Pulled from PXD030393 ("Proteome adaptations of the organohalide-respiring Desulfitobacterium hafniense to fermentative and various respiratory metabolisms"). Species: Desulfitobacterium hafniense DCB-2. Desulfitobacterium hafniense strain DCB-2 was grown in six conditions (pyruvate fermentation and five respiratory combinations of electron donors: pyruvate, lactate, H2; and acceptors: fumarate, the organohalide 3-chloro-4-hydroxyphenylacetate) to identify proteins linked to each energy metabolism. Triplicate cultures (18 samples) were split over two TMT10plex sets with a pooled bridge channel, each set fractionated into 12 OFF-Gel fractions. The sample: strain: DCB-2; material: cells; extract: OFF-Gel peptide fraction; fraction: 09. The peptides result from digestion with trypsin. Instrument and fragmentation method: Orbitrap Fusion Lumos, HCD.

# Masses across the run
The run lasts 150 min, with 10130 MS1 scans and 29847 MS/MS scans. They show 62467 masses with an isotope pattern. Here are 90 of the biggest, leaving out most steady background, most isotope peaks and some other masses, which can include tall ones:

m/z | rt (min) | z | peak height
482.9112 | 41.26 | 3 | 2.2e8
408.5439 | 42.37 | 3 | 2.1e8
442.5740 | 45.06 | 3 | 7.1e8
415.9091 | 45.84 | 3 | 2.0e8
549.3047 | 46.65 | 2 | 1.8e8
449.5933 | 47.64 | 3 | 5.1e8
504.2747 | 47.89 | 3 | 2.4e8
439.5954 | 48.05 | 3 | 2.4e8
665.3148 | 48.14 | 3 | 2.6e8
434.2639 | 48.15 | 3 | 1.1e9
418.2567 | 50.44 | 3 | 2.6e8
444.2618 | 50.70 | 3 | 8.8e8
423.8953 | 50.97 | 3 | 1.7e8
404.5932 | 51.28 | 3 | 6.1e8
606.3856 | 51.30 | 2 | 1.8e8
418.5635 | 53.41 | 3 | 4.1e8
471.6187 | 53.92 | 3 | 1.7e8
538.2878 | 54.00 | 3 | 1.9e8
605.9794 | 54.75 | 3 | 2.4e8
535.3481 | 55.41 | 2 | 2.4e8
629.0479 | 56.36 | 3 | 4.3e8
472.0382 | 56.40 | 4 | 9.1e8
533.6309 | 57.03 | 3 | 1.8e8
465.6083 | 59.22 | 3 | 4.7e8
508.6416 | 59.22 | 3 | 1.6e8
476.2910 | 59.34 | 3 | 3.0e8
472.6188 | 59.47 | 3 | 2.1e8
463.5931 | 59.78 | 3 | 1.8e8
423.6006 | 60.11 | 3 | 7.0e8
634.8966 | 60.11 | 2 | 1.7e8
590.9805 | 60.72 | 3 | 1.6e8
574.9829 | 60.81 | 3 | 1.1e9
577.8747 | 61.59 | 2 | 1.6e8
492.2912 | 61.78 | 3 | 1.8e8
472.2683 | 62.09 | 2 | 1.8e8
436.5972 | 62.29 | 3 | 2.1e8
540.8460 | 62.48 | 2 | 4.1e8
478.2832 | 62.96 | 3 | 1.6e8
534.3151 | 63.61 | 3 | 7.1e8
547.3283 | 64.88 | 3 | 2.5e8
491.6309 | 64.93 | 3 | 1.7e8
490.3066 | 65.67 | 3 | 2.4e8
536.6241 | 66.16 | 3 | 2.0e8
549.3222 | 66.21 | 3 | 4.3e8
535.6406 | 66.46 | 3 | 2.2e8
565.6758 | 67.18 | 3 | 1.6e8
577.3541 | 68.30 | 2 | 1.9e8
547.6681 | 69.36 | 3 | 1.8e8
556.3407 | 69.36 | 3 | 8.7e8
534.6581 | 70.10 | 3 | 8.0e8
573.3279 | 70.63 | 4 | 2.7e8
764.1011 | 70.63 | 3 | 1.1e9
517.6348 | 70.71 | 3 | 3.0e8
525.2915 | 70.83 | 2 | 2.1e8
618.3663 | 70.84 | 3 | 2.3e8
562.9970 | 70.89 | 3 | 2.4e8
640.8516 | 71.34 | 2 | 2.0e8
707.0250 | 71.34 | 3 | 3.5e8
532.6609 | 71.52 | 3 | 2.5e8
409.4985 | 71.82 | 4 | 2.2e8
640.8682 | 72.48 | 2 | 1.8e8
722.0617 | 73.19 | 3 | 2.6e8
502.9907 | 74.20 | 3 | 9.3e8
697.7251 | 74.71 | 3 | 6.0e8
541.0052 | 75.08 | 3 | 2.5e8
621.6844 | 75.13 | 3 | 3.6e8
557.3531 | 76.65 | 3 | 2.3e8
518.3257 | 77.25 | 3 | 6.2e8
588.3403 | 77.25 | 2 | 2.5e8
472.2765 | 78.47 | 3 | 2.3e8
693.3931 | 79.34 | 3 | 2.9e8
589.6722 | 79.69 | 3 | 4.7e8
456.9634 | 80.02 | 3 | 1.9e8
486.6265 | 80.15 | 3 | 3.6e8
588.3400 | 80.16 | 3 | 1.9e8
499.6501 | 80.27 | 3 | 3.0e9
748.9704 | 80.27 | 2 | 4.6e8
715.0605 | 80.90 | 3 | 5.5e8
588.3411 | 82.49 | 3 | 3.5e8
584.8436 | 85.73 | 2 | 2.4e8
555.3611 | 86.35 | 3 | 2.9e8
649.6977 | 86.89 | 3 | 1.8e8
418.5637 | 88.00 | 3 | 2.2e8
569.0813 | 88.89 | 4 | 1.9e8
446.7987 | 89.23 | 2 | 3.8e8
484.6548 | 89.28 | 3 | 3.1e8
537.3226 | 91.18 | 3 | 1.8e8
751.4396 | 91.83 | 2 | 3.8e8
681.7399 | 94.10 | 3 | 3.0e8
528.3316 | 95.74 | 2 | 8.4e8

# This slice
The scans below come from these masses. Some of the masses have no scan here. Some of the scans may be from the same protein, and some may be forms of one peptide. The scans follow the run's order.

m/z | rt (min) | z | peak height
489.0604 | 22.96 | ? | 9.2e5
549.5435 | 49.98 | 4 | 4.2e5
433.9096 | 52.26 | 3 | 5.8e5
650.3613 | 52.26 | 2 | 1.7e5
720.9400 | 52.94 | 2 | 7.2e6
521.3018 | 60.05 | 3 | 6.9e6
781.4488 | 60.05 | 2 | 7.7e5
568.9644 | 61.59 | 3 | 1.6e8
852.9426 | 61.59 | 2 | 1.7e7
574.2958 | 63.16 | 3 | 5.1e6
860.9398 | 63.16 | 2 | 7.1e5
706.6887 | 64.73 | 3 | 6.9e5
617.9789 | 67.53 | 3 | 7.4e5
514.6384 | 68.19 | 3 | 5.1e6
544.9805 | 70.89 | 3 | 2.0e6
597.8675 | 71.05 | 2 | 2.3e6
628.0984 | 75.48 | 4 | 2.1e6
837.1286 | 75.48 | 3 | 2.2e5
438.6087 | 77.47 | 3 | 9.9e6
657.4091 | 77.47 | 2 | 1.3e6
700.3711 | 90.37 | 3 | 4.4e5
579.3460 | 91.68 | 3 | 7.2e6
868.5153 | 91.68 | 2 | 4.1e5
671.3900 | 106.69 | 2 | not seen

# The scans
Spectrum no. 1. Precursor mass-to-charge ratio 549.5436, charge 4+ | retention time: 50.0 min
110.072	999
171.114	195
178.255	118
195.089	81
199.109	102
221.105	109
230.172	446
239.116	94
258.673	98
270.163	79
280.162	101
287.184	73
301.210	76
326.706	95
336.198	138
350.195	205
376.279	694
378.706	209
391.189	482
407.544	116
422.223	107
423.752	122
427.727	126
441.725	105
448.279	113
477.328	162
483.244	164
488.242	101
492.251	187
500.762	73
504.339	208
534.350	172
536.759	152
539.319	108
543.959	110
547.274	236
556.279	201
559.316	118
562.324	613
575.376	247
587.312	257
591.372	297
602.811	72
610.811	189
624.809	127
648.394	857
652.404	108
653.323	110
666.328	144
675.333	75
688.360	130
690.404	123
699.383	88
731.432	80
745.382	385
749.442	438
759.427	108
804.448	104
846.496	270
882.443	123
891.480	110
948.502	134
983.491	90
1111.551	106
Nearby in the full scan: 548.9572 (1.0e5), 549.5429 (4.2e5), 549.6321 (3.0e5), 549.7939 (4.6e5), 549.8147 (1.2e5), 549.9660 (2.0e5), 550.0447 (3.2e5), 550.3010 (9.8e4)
Ion assignments: no assignments
Hits: no confident match

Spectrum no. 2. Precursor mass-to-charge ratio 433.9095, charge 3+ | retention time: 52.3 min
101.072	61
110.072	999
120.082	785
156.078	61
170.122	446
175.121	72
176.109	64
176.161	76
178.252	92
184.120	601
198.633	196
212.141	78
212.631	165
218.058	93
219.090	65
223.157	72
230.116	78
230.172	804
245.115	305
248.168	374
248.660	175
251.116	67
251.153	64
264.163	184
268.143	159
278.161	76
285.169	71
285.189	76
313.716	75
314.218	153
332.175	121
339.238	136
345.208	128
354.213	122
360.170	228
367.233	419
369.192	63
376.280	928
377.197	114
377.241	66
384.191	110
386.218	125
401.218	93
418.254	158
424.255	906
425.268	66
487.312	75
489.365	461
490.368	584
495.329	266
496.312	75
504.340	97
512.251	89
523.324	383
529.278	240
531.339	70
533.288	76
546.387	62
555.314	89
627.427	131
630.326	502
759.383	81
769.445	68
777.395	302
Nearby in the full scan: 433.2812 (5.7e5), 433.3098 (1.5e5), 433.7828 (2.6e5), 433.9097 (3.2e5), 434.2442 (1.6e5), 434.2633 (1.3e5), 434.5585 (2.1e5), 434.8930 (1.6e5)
Ion assignments: {"Imm-H": 110.072, "b2": 424.255, "whole tag": 230.172, "Imm-F": 120.082, "b1^2": 184.120, "y5": 630.326, "b1": 367.233, "b3": 523.324, "y2": 245.115, "y6": 777.395, "a3": 495.329, "y4": 529.278, "b2^2": 212.631, "a1": 339.238, "int. TQR": 386.218, "y3-17": 384.191, "y3": 401.218, "y4-17": 512.251, "y6-18": 759.383, "int. TQ": 230.116, "int. FTQR": 533.288, "int. QR": 285.169, "Imm-Q": 101.072}
Hits:
  [TMT6plex]-HGVFTQRPE (high)

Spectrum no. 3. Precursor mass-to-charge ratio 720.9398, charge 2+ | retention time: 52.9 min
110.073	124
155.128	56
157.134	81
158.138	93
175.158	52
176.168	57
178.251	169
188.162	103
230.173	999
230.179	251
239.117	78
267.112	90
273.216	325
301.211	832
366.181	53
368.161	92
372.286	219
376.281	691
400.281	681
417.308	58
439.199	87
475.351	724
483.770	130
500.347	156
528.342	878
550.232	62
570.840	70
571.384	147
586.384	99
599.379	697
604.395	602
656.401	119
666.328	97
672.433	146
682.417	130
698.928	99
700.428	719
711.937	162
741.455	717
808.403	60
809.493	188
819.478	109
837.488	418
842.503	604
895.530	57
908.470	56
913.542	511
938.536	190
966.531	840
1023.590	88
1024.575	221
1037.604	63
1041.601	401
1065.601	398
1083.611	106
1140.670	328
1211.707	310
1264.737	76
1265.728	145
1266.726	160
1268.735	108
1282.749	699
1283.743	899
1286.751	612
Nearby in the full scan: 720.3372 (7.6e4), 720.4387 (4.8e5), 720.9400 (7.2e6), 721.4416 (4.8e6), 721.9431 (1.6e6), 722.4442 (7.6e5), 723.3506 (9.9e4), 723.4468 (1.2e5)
Ion assignments: {"whole tag": 230.173, "b3": 528.342, "b7": 966.531, "b1": 301.211, "y2": 475.351, "b5": 700.428, "y4": 741.455, "b4": 599.379, "y1": 376.281, "b2": 400.281, "y5": 842.503, "y3": 604.395, "y6": 913.542, "b6": 837.488, "y7": 1041.601, "b8": 1065.601, "y8": 1140.670, "a1": 273.216, "y7-17": 1024.575, "a2": 372.286, "a7": 938.536, "a6": 809.493, "p-18^2": 711.937, "a3": 500.347, "a4": 571.384, "a5": 672.433, "b7^2": 483.770, "b5-18": 682.417, "Imm-H": 110.073, "b6-18": 819.478, "y3-18": 586.384, "int. THE": 368.161, "int. HE": 267.112, "y7-18": 1023.590, "int. ATHE": 439.199, "int. TH": 239.117, "y8^2": 570.840, "a8": 1037.604, "y6-18": 895.530, "int. HEV": 366.181}
Hits:
  [TMT6plex]-AVQATHEVK[TMT6plex] (high)

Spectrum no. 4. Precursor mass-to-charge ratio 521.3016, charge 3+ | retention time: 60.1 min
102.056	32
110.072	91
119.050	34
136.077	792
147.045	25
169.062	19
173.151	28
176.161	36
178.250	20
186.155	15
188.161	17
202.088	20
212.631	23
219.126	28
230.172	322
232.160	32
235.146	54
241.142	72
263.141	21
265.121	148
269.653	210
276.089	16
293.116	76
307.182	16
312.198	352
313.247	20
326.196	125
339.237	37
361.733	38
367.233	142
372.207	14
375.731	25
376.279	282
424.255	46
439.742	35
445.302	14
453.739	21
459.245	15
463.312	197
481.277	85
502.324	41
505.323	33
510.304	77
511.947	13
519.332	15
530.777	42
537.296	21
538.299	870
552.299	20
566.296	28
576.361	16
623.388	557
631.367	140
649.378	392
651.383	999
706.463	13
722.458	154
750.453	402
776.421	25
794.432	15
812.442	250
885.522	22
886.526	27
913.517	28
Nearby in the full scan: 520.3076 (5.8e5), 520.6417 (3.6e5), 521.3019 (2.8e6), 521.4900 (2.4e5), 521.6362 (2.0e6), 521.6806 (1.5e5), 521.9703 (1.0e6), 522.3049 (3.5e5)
Ion assignments: {"b5": 651.383, "b4": 538.299, "Imm-Y": 136.077, "a5": 623.388, "b6": 750.453, "y4": 649.378, "whole tag": 230.172, "y1": 376.279, "y5": 812.442, "b4^2": 269.653, "y2": 463.312, "a6": 722.458, "int. YE-28": 265.121, "b1": 367.233, "y4-18": 631.367, "b5^2": 326.196, "Imm-H": 110.072, "b3": 481.277, "a4": 510.304, "int. YE": 293.116, "b3^2": 241.142, "int. VY-28": 235.146, "b2": 424.255, "y3-18": 502.324, "a1": 339.237, "y2^2": 232.160, "Imm-E": 102.056, "b7": 913.517, "b6^2": 375.731, "b2^2": 212.631, "a7": 885.522, "int. VY": 263.141, "y5-18": 794.432, "y2-18": 445.302}
Hits:
  [TMT6plex]-HGGGLVYEGSK[TMT6plex] (high)

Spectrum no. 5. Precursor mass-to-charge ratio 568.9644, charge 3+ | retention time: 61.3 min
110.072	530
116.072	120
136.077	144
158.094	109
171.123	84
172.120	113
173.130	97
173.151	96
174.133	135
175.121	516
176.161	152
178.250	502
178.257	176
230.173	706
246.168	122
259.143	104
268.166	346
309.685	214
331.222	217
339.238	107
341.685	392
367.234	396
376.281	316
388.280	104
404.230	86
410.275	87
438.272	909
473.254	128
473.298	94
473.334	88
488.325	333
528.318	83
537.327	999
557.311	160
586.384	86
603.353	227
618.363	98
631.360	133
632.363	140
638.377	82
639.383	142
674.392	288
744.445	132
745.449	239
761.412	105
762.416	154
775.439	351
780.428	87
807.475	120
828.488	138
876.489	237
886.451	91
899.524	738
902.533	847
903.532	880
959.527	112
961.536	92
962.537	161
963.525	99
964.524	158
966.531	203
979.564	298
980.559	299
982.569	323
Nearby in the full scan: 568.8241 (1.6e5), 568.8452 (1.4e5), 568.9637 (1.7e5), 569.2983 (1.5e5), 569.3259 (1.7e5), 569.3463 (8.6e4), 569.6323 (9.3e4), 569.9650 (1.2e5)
Ion assignments: {"b2": 438.272, "whole tag": 230.173, "Imm-H": 110.072, "y1": 175.121, "b1": 367.234, "b4^2": 341.685, "y7": 775.439, "b3^2": 268.166, "y4": 488.325, "y6": 674.392, "y8": 876.489, "y5": 603.353, "y9-64": 959.527, "y1-17": 158.094, "a1": 339.238, "b4-64": 618.363, "a2": 410.275}
Hits:
  [TMT6plex]-HAPM[Oxidation]M[Oxidation]TTADLSLR (high)

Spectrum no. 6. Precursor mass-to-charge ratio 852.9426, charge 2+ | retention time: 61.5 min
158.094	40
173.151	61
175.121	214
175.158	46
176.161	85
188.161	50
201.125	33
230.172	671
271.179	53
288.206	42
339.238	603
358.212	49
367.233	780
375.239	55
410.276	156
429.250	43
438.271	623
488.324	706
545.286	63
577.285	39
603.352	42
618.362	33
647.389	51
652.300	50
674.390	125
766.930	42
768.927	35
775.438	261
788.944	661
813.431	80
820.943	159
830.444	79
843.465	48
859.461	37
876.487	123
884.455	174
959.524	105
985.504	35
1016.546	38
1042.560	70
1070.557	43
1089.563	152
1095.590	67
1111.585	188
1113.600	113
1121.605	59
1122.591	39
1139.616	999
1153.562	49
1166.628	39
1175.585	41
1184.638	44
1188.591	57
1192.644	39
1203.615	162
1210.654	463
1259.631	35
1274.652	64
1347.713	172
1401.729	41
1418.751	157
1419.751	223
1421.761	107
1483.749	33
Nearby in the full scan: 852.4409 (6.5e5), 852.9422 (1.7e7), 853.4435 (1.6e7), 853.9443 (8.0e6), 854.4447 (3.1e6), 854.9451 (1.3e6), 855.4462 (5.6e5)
Same neutral mass as scan 5, at another charge and at about the same time. Recurring here: that scan's b1, b2, y1, y4, y5, y6, y7 and y8.
Ion assignments: {"b1": 367.233, "y4": 488.324, "whole tag": 230.172, "b2": 438.271, "a1": 339.238, "y7": 775.438, "y1": 175.121, "y11-64": 1203.615, "p-64^2": 820.943, "a2": 410.276, "y6": 674.390, "y8": 876.487, "y9-64": 959.524, "y12-64": 1274.652, "y3": 375.239, "y2-17": 271.179, "y3-17": 358.212, "b9-64": 1153.562, "y2": 288.206, "y5": 603.352, "y1-17": 158.094, "y8-17": 859.461, "b4-64": 618.362}
Hits:
  [TMT6plex]-HAPM[Oxidation]M[Oxidation]TTADLSLR (high)

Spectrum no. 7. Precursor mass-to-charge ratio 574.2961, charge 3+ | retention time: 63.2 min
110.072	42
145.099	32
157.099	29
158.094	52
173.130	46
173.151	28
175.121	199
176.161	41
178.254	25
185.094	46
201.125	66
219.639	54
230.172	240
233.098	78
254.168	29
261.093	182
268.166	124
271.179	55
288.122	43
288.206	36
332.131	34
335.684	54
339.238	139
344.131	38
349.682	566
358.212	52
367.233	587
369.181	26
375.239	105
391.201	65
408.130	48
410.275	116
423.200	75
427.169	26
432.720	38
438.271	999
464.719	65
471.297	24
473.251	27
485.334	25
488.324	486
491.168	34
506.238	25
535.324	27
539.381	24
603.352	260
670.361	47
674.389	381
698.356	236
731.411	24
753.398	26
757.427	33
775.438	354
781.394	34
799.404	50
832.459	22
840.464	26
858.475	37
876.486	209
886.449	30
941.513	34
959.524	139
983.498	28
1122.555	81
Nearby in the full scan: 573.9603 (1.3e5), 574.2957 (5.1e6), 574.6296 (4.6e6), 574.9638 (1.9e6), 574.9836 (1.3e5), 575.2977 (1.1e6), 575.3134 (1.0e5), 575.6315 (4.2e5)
Relative to scan 5, this peptide measures about 16.00 Da heavier. The peaks in common include scan 5's b2, b3^2, y1, y4, y5, y6, y7 and y8. Moved by the same mass, divided by the ion's charge: that scan's b4^2 to 349.682.
Ion assignments: {"b2": 438.271, "b1": 367.233, "b4^2": 349.682, "y4": 488.324, "y6": 674.389, "y7": 775.438, "y5": 603.352, "whole tag": 230.172, "b4": 698.356, "y8": 876.486, "y1": 175.121, "int. PM[Dioxidation]": 261.093, "y9-64": 959.524, "a1": 339.238, "b3^2": 268.166, "a2": 410.275, "y3": 375.239, "y10-64": 1122.555, "int. PM[Dioxidation]-28": 233.098, "b5^2": 423.200, "int. LS": 201.125, "b6-18^2": 464.719, "y2-17": 271.179, "b2^2": 219.639, "y1-17": 158.094, "y3-17": 358.212, "int. PM[Dioxidation]M[Oxidation]": 408.130, "a4": 670.361, "int. LS-28": 173.130, "int. TAD": 288.122, "Imm-H": 110.072, "y8-18": 858.475, "y2": 288.206, "int. APM[Dioxidation]": 332.131, "b5-64": 781.394, "y7-18": 757.427, "b3": 535.324, "y4-17": 471.297}
Hits:
  [TMT6plex]-HAPM[Dioxidation]M[Oxidation]TTADLSLR (fairly high)

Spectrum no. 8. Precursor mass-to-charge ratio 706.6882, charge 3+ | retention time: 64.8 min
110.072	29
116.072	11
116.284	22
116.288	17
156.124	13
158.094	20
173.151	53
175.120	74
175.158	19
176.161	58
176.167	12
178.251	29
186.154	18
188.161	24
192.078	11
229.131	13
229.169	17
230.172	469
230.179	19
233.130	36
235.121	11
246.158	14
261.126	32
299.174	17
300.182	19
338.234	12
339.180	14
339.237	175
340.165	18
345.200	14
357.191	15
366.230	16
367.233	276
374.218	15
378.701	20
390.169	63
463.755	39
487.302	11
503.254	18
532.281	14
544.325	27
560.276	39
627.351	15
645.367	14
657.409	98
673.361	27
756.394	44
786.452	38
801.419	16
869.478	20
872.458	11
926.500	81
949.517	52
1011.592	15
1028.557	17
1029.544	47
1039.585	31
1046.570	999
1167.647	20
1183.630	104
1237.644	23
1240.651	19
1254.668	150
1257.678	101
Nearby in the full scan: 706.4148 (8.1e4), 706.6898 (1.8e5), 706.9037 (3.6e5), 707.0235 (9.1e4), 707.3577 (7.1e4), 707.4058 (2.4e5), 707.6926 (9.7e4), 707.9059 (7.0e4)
Ion assignments: {"whole tag": 230.172, "y10": 1254.668, "Imm-H": 110.072, "y10-17": 1237.644}
Hits:
  [TMT6plex]-SNC[Carbamidomethyl]IC[Carbamidomethyl]PGGDAHC[Carbamidomethyl]ALK[TMT6plex] (low)
  [TMT6plex]-WVEYENQEDHALAGAR as its M+1 isotope (very low)
More than one peptide fits the precursor and some of the fragments.
Likely also present: [TMT6plex]-HPYELGIQAR, charge 2, m/z 706.90; its peaks: y1 175.120, y2 246.158, y3 374.218, y4 487.302, y7 786.452, b5 869.478, y8 949.517

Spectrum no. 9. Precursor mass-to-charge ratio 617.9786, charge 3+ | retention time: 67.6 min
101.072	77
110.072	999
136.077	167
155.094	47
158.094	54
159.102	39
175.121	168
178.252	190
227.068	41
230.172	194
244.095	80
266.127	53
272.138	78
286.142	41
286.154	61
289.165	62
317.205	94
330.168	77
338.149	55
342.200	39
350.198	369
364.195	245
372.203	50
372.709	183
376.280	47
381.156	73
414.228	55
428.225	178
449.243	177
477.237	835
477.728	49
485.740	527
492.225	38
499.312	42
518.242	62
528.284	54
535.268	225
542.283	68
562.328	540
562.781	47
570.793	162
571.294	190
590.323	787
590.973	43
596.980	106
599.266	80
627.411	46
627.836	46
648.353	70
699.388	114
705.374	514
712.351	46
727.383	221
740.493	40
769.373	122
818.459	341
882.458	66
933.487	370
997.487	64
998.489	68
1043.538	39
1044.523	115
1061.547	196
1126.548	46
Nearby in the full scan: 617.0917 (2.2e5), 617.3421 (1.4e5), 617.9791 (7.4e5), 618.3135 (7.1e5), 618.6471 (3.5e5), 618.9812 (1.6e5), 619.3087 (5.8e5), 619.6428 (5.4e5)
Ion assignments: {"Imm-H": 110.072, "b2": 477.237, "b3": 590.323, "a3": 562.328, "b6^2": 485.740, "y6-64": 705.374, "y8-64": 933.487, "y7-64": 818.459, "b4^2": 364.195, "y4-64": 535.268, "b4": 727.383, "y9-64": 1061.547, "whole tag": 230.172, "b8^2 M+1": 571.294, "b5^2": 428.225, "a2": 449.243, "y1": 175.121, "Imm-Y": 136.077, "b8^2": 570.793, "y6": 769.373, "a4": 699.388, "b1": 317.205, "int. QD": 244.095, "y4": 599.266, "y2-17": 272.138, "Imm-Q": 101.072, "int. HQD": 381.156, "y5-64": 648.353, "b7^2": 542.283, "y8 M+1": 998.489, "y7": 882.458, "y8": 997.487, "y2": 289.165, "y1-17": 158.094, "int. HQ": 266.127, "y3-64": 372.203, "y5": 712.351, "int. DLG": 286.142}
Hits:
  [TMT6plex]-SC[Carbamidomethyl]IHQDLGIYM[Oxidation]NR (high)

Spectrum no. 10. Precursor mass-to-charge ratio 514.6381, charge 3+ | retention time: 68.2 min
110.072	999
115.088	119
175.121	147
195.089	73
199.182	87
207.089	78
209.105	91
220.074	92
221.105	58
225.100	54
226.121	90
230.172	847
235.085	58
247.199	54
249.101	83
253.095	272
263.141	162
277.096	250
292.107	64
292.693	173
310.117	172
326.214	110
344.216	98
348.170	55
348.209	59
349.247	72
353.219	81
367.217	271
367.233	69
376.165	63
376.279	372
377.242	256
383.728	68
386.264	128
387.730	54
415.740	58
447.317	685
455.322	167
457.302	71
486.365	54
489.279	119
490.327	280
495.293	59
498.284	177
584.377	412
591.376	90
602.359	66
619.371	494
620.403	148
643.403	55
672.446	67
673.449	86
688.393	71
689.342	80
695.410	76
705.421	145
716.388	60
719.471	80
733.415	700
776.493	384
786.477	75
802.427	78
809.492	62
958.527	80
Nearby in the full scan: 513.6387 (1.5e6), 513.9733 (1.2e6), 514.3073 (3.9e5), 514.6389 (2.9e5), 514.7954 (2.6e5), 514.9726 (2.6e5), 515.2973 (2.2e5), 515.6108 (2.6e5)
Ion assignments: {"Imm-H": 110.072, "whole tag": 230.172, "b4": 733.415, "y2": 447.317, "b3": 619.371, "y3": 584.377, "y1": 376.279, "b2": 490.327, "b1": 377.242, "y3^2": 292.693, "a4": 705.421, "int. HA": 209.105, "int. PQ": 226.121, "a3": 591.376, "b6": 958.527, "y4-17": 695.410, "a1": 349.247, "y5": 809.492, "b4-17": 716.388, "y4-17^2": 348.209}
Hits:
  [TMT6plex]-FLENPQHAK[TMT6plex] (high)

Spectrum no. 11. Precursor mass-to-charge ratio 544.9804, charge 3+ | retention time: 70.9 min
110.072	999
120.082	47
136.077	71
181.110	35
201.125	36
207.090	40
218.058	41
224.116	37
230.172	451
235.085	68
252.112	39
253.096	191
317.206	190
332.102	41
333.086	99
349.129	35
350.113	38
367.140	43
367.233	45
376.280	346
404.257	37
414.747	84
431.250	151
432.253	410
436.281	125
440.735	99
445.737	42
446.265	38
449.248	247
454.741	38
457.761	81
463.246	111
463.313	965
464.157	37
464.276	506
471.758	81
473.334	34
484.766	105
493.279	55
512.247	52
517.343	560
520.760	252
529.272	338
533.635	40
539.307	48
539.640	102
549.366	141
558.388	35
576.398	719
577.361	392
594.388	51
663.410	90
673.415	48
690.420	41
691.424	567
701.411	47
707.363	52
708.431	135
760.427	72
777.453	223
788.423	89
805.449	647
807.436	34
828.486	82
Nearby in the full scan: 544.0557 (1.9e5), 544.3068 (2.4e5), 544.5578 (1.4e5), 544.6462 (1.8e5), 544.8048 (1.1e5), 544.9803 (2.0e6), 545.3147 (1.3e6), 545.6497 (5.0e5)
Ion assignments: {"Imm-H": 110.072, "y2": 463.313, "y3": 576.398, "b5": 805.449, "y4": 691.424, "b2": 464.276, "whole tag": 230.172, "b3": 577.361, "y1": 376.280, "b7^2": 529.272, "b7-17^2": 520.760, "a5": 777.453, "int. HD": 253.096, "b1": 317.206, "a3": 549.366, "a2": 436.281, "b6-17^2": 463.246, "b5-17": 788.423, "y5^2": 414.747, "y5": 828.486, "b6^2": 471.758, "y4-18": 673.415, "p-17^3": 539.307, "Imm-F": 120.082, "int. NHD": 367.140, "int. NH": 252.112, "b2-18": 446.265, "int. NH-28": 224.116, "int. IS": 201.125, "y3-18": 558.388}
Hits:
  [TMT6plex]-SFINNHDISK[TMT6plex] (high)

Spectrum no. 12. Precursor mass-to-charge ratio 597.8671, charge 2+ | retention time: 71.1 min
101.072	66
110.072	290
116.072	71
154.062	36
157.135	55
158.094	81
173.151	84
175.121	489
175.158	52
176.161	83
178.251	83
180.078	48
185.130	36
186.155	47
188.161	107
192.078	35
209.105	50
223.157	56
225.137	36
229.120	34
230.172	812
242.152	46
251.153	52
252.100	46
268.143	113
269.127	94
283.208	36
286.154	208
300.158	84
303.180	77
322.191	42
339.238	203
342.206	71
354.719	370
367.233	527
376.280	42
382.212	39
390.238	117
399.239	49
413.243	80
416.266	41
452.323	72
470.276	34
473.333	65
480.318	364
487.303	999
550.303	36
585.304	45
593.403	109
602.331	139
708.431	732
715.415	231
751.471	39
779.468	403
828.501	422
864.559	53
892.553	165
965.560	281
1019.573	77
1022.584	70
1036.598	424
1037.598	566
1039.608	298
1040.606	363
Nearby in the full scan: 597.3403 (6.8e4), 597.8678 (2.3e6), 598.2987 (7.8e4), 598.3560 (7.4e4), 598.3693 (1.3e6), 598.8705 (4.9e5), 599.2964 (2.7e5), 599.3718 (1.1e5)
Ion assignments: {"y4": 487.303, "whole tag": 230.172, "b4": 708.431, "b1": 367.233, "y1": 175.121, "y7": 828.501, "b5": 779.468, "b4^2": 354.719, "b2": 480.318, "Imm-H": 110.072, "y6": 715.415, "y2-17": 286.154, "a1": 339.238, "b6": 892.553, "y5": 602.331, "b5^2": 390.238, "b3": 593.403, "int. IDA": 300.158, "y1-17": 158.094, "int. LIDA": 413.243, "y2": 303.180, "a2": 452.323, "int. LID": 342.206, "Imm-Q": 101.072, "int. AL-28": 157.135, "a6": 864.559, "y3-17": 399.239, "int. LQ": 242.152, "y5-17": 585.304, "y3": 416.266, "a5": 751.471, "int. AL": 185.130, "y4-17": 470.276, "int. ID": 229.120}
Hits:
  [TMT6plex]-HLIDALQR (high)

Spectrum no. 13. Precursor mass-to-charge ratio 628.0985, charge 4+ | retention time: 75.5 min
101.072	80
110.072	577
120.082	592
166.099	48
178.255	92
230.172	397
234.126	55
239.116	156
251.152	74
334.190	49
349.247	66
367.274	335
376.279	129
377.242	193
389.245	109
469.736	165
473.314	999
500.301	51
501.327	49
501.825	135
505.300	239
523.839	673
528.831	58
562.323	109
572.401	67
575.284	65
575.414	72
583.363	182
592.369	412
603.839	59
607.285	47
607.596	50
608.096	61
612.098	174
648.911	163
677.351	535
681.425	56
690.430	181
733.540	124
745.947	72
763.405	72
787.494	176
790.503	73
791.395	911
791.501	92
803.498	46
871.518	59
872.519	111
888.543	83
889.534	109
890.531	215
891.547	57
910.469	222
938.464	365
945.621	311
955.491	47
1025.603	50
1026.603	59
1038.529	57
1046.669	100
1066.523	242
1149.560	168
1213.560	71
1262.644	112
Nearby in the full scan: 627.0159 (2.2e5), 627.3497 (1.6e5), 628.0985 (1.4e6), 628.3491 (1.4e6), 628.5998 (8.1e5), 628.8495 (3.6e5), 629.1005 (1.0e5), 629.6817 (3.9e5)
Ion assignments: {"y4^2": 473.314, "b5": 791.395, "y5^2": 523.839, "Imm-F": 120.082, "Imm-H": 110.072, "b4": 677.351, "y6^2": 592.369, "whole tag": 230.172, "b6": 938.464, "y2^2": 367.274, "y4": 945.621, "b7": 1066.523, "b2": 505.300, "a6": 910.469, "b1": 377.242, "y6-18^2": 583.363, "p-64^4": 612.098, "b8-64": 1149.560, "y7^2": 648.911, "int. HT": 239.116, "y1": 376.279, "y2": 733.540, "b9-64": 1262.644, "b3": 562.323, "y5": 1046.669, "Imm-Q": 101.072, "int. LH": 251.152, "a5": 763.405, "b8": 1213.560, "a1": 349.247, "a7": 1038.529}
Hits:
  [TMT6plex]-FQGDNFQM[Oxidation]LHTPDK[TMT6plex]K[TMT6plex] (high)

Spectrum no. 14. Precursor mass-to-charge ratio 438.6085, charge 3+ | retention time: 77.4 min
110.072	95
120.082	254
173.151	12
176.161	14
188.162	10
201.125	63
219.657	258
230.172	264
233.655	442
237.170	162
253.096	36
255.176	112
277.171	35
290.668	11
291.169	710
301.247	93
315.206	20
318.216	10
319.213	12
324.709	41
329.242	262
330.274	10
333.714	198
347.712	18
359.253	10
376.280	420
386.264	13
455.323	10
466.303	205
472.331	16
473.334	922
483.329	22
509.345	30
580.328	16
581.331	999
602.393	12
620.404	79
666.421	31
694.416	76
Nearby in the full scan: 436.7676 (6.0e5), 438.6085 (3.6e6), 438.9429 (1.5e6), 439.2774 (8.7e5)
Ion assignments: {"b3": 581.331, "y2": 473.334, "b3^2": 291.169, "b2^2": 233.655, "y1": 376.280, "whole tag": 230.172, "b1": 329.242, "Imm-F": 120.082, "b2": 466.303, "y2^2": 237.170, "Imm-H": 110.072, "a1": 301.247, "y3": 620.404, "b4": 694.416, "int. HD": 253.096, "a4": 666.421, "b4^2": 347.712, "y3-18": 602.393, "y2-18": 455.323, "y1-17": 359.253}
Hits:
  [TMT6plex]-VHDIFPK[TMT6plex] (high)

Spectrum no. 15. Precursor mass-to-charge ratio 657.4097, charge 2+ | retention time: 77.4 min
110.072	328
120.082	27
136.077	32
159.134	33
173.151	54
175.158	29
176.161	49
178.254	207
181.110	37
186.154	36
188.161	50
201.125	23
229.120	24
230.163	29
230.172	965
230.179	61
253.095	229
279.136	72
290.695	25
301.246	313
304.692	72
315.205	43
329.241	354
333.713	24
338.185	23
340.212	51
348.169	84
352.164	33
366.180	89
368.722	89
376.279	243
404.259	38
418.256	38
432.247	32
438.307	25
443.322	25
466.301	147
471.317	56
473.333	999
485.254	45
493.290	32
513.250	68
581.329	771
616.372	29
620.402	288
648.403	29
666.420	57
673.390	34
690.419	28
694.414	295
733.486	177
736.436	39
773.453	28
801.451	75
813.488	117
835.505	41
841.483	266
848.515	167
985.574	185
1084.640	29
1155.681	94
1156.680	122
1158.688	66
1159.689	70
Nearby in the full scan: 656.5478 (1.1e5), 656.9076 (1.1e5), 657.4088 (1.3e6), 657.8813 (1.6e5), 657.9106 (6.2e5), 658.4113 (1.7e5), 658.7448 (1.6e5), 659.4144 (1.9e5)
Same neutral mass as scan 14, in a different charge state and at about the same time. The peaks in common include scan 14's b1, b2, b3, b4, y1, y2 and y3.
Ion assignments: {"y2": 473.333, "whole tag": 230.172, "b3": 581.329, "b1": 329.241, "Imm-H": 110.072, "a1": 301.246, "b4": 694.414, "y3": 620.402, "b5": 841.483, "y1": 376.279, "int. HD": 253.095, "y6": 985.574, "y4": 733.486, "y5": 848.515, "b2": 466.301, "a5": 813.488, "int. HDI": 366.180, "int. HDIF": 513.250, "a4": 666.420, "y6^2": 493.290, "p-18^2": 648.403, "Imm-F": 120.082, "a2": 438.307, "int. DI": 229.120, "int. DI-28": 201.125}
Hits:
  [TMT6plex]-VHDIFPK[TMT6plex] (high)

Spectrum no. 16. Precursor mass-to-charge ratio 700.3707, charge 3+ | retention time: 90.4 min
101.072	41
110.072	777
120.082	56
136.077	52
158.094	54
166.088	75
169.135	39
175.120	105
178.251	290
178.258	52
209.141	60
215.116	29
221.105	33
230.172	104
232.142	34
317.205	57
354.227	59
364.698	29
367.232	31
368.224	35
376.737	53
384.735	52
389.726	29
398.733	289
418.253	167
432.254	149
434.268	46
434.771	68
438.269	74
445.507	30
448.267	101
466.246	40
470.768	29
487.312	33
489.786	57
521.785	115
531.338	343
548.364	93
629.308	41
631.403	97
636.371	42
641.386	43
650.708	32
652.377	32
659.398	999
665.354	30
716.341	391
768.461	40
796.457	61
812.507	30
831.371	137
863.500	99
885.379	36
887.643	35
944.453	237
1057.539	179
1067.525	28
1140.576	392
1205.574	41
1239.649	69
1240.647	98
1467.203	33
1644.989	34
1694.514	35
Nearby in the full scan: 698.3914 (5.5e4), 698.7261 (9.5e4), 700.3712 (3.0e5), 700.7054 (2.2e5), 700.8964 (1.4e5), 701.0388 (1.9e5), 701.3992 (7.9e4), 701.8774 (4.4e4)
Ion assignments: {"b4": 659.398, "Imm-H": 110.072, "y10-64": 1140.576, "y6": 716.341, "b3": 531.338, "b5^2": 398.733, "y8": 944.453, "y9": 1057.539, "b2": 418.253, "y7": 831.371, "b7^2": 521.785, "y1": 175.120, "whole tag": 230.172, "b6^2": 448.267, "y11-64 M+1": 1240.647, "a4": 631.403, "y11-64": 1239.649, "b5": 796.457, "b1": 317.205, "Imm-F": 120.082, "y1-17": 158.094, "Imm-Y": 136.077, "b4-18": 641.386, "Imm-Q": 101.072, "y5": 629.308, "a5": 768.461, "y4": 466.246, "y2": 232.142, "y2-17": 215.116, "b5-18^2": 389.726}
Hits:
  [TMT6plex]-STLQHVM[Oxidation]ILDSYSFGR (high)

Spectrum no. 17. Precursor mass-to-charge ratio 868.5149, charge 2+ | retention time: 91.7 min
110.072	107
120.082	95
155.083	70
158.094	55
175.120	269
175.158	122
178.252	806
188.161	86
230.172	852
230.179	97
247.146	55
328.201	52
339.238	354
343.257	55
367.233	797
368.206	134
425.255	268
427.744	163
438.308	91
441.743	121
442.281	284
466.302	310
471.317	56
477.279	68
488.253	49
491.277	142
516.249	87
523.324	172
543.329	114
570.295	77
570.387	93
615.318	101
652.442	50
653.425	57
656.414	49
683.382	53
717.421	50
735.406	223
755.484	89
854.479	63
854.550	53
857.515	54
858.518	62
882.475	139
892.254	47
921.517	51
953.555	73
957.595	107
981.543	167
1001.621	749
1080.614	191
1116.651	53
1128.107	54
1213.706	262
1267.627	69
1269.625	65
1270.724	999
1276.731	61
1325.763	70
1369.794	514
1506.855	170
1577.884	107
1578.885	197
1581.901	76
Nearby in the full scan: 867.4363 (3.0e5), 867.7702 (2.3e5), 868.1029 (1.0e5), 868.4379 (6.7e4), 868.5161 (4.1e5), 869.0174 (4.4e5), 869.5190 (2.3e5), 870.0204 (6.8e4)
Ion assignments: {"y12": 1270.724, "whole tag": 230.172, "b1": 367.233, "y9": 1001.621, "y13": 1369.794, "a1": 339.238, "b2": 466.302, "y4": 442.281, "y1": 175.120, "y4-17": 425.255, "y11": 1213.706, "b5": 735.406, "b8": 1080.614, "b3": 523.324, "b7": 981.543, "b7^2": 491.277, "b6": 882.475, "y5": 543.329, "Imm-H": 110.072, "Imm-F": 120.082, "a2": 438.308, "y7": 755.484, "a7": 953.555, "int. GP": 155.083, "a6": 854.479, "b10-18": 1276.731, "y1-17": 158.094, "int. FV": 247.146, "y10": 1116.651, "y8": 854.550, "y3-17": 328.201, "y6": 656.414}
Hits:
  [TMT6plex]-HVGPDFVVITPGIR (high)

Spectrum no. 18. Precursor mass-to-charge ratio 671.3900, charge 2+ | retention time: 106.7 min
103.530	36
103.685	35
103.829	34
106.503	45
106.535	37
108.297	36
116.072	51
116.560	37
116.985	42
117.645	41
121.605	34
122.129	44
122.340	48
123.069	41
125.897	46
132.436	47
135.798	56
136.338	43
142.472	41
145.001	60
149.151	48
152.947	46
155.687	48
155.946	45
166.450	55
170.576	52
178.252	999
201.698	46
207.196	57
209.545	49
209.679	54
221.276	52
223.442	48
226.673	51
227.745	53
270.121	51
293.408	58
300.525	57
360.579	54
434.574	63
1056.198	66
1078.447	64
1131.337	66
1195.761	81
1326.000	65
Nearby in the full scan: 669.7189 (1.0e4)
Ion assignments: no assignments
Hits: no peptide assigned

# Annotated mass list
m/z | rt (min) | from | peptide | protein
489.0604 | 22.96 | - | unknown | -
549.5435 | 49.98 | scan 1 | unknown | -
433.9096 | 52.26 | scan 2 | [TMT6plex]-HGVFTQRPE | katG
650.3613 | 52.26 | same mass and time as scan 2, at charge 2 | [TMT6plex]-HGVFTQRPE | katG
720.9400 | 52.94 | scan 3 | [TMT6plex]-AVQATHEVK[TMT6plex] | pyrF
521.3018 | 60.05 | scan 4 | [TMT6plex]-HGGGLVYEGSK[TMT6plex] | Molybdopterin oxidoreductase (B8FW62)
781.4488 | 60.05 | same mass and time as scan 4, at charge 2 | [TMT6plex]-HGGGLVYEGSK[TMT6plex] | Molybdopterin oxidoreductase (B8FW62)
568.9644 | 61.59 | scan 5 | [TMT6plex]-HAPM[Oxidation]M[Oxidation]TTADLSLR | katG
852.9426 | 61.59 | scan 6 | [TMT6plex]-HAPM[Oxidation]M[Oxidation]TTADLSLR | katG
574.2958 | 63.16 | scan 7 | [TMT6plex]-HAPM[Dioxidation]M[Oxidation]TTADLSLR | katG
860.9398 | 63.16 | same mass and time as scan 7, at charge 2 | [TMT6plex]-HAPM[Dioxidation]M[Oxidation]TTADLSLR | katG
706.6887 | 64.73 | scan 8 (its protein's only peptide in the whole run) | [TMT6plex]-SNC[Carbamidomethyl]IC[Carbamidomethyl]PGGDAHC[Carbamidomethyl]ALK[TMT6plex] (uncertain) | UBA/THIF-type NAD/FAD binding protein (B8G2A6), if the peptide is right (rests on one peptide)
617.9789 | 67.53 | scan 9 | [TMT6plex]-SC[Carbamidomethyl]IHQDLGIYM[Oxidation]NR | Molybdopterin oxidoreductase (B8FW62)
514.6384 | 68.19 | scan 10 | [TMT6plex]-FLENPQHAK[TMT6plex] | Molybdopterin oxidoreductase (B8FW62)
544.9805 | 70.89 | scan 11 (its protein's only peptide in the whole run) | [TMT6plex]-SFINNHDISK[TMT6plex] | Transcriptional regulator, CdaR (B8FRW9) (rests on one peptide)
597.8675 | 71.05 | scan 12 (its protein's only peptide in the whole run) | [TMT6plex]-HLIDALQR | Transcriptional regulator, CdaR (B8FTD6) (rests on one peptide)
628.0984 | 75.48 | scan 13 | [TMT6plex]-FQGDNFQM[Oxidation]LHTPDK[TMT6plex]K[TMT6plex] | Molybdopterin oxidoreductase (B8FW62)
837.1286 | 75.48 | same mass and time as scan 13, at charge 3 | [TMT6plex]-FQGDNFQM[Oxidation]LHTPDK[TMT6plex]K[TMT6plex] | Molybdopterin oxidoreductase (B8FW62)
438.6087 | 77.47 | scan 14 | [TMT6plex]-VHDIFPK[TMT6plex] | speE
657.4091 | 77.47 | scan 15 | [TMT6plex]-VHDIFPK[TMT6plex] | speE
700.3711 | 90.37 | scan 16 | [TMT6plex]-STLQHVM[Oxidation]ILDSYSFGR | speE
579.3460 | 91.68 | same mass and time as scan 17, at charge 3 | [TMT6plex]-HVGPDFVVITPGIR | pyrF
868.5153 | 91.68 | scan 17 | [TMT6plex]-HVGPDFVVITPGIR | pyrF
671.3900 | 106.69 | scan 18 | unknown | -

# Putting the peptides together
- Scans 2, 5, 6 and 7: 2 peptides of Catalase-peroxidase (katG, Q24YU1). These scans cover residues 363-375 and 632-640 of its 730 residues.
- Scans 3 and 17: 2 peptides of Orotidine 5'-phosphate decarboxylase (pyrF, B8FT07). These scans cover residues 107-115 and 182-195 of its 242 residues.
- Scans 4, 9, 10 and 13: 4 peptides of Molybdopterin oxidoreductase (Dhaf_2648, B8FW62). These scans cover residues 288-300, 505-513, 581-595 and 703-713 of its 747 residues.
- Scans 14, 15 and 16: 2 peptides of Polyamine aminopropyltransferase (speE, B8FZR1). These scans cover residues 41-56 and 219-225 of its 289 residues.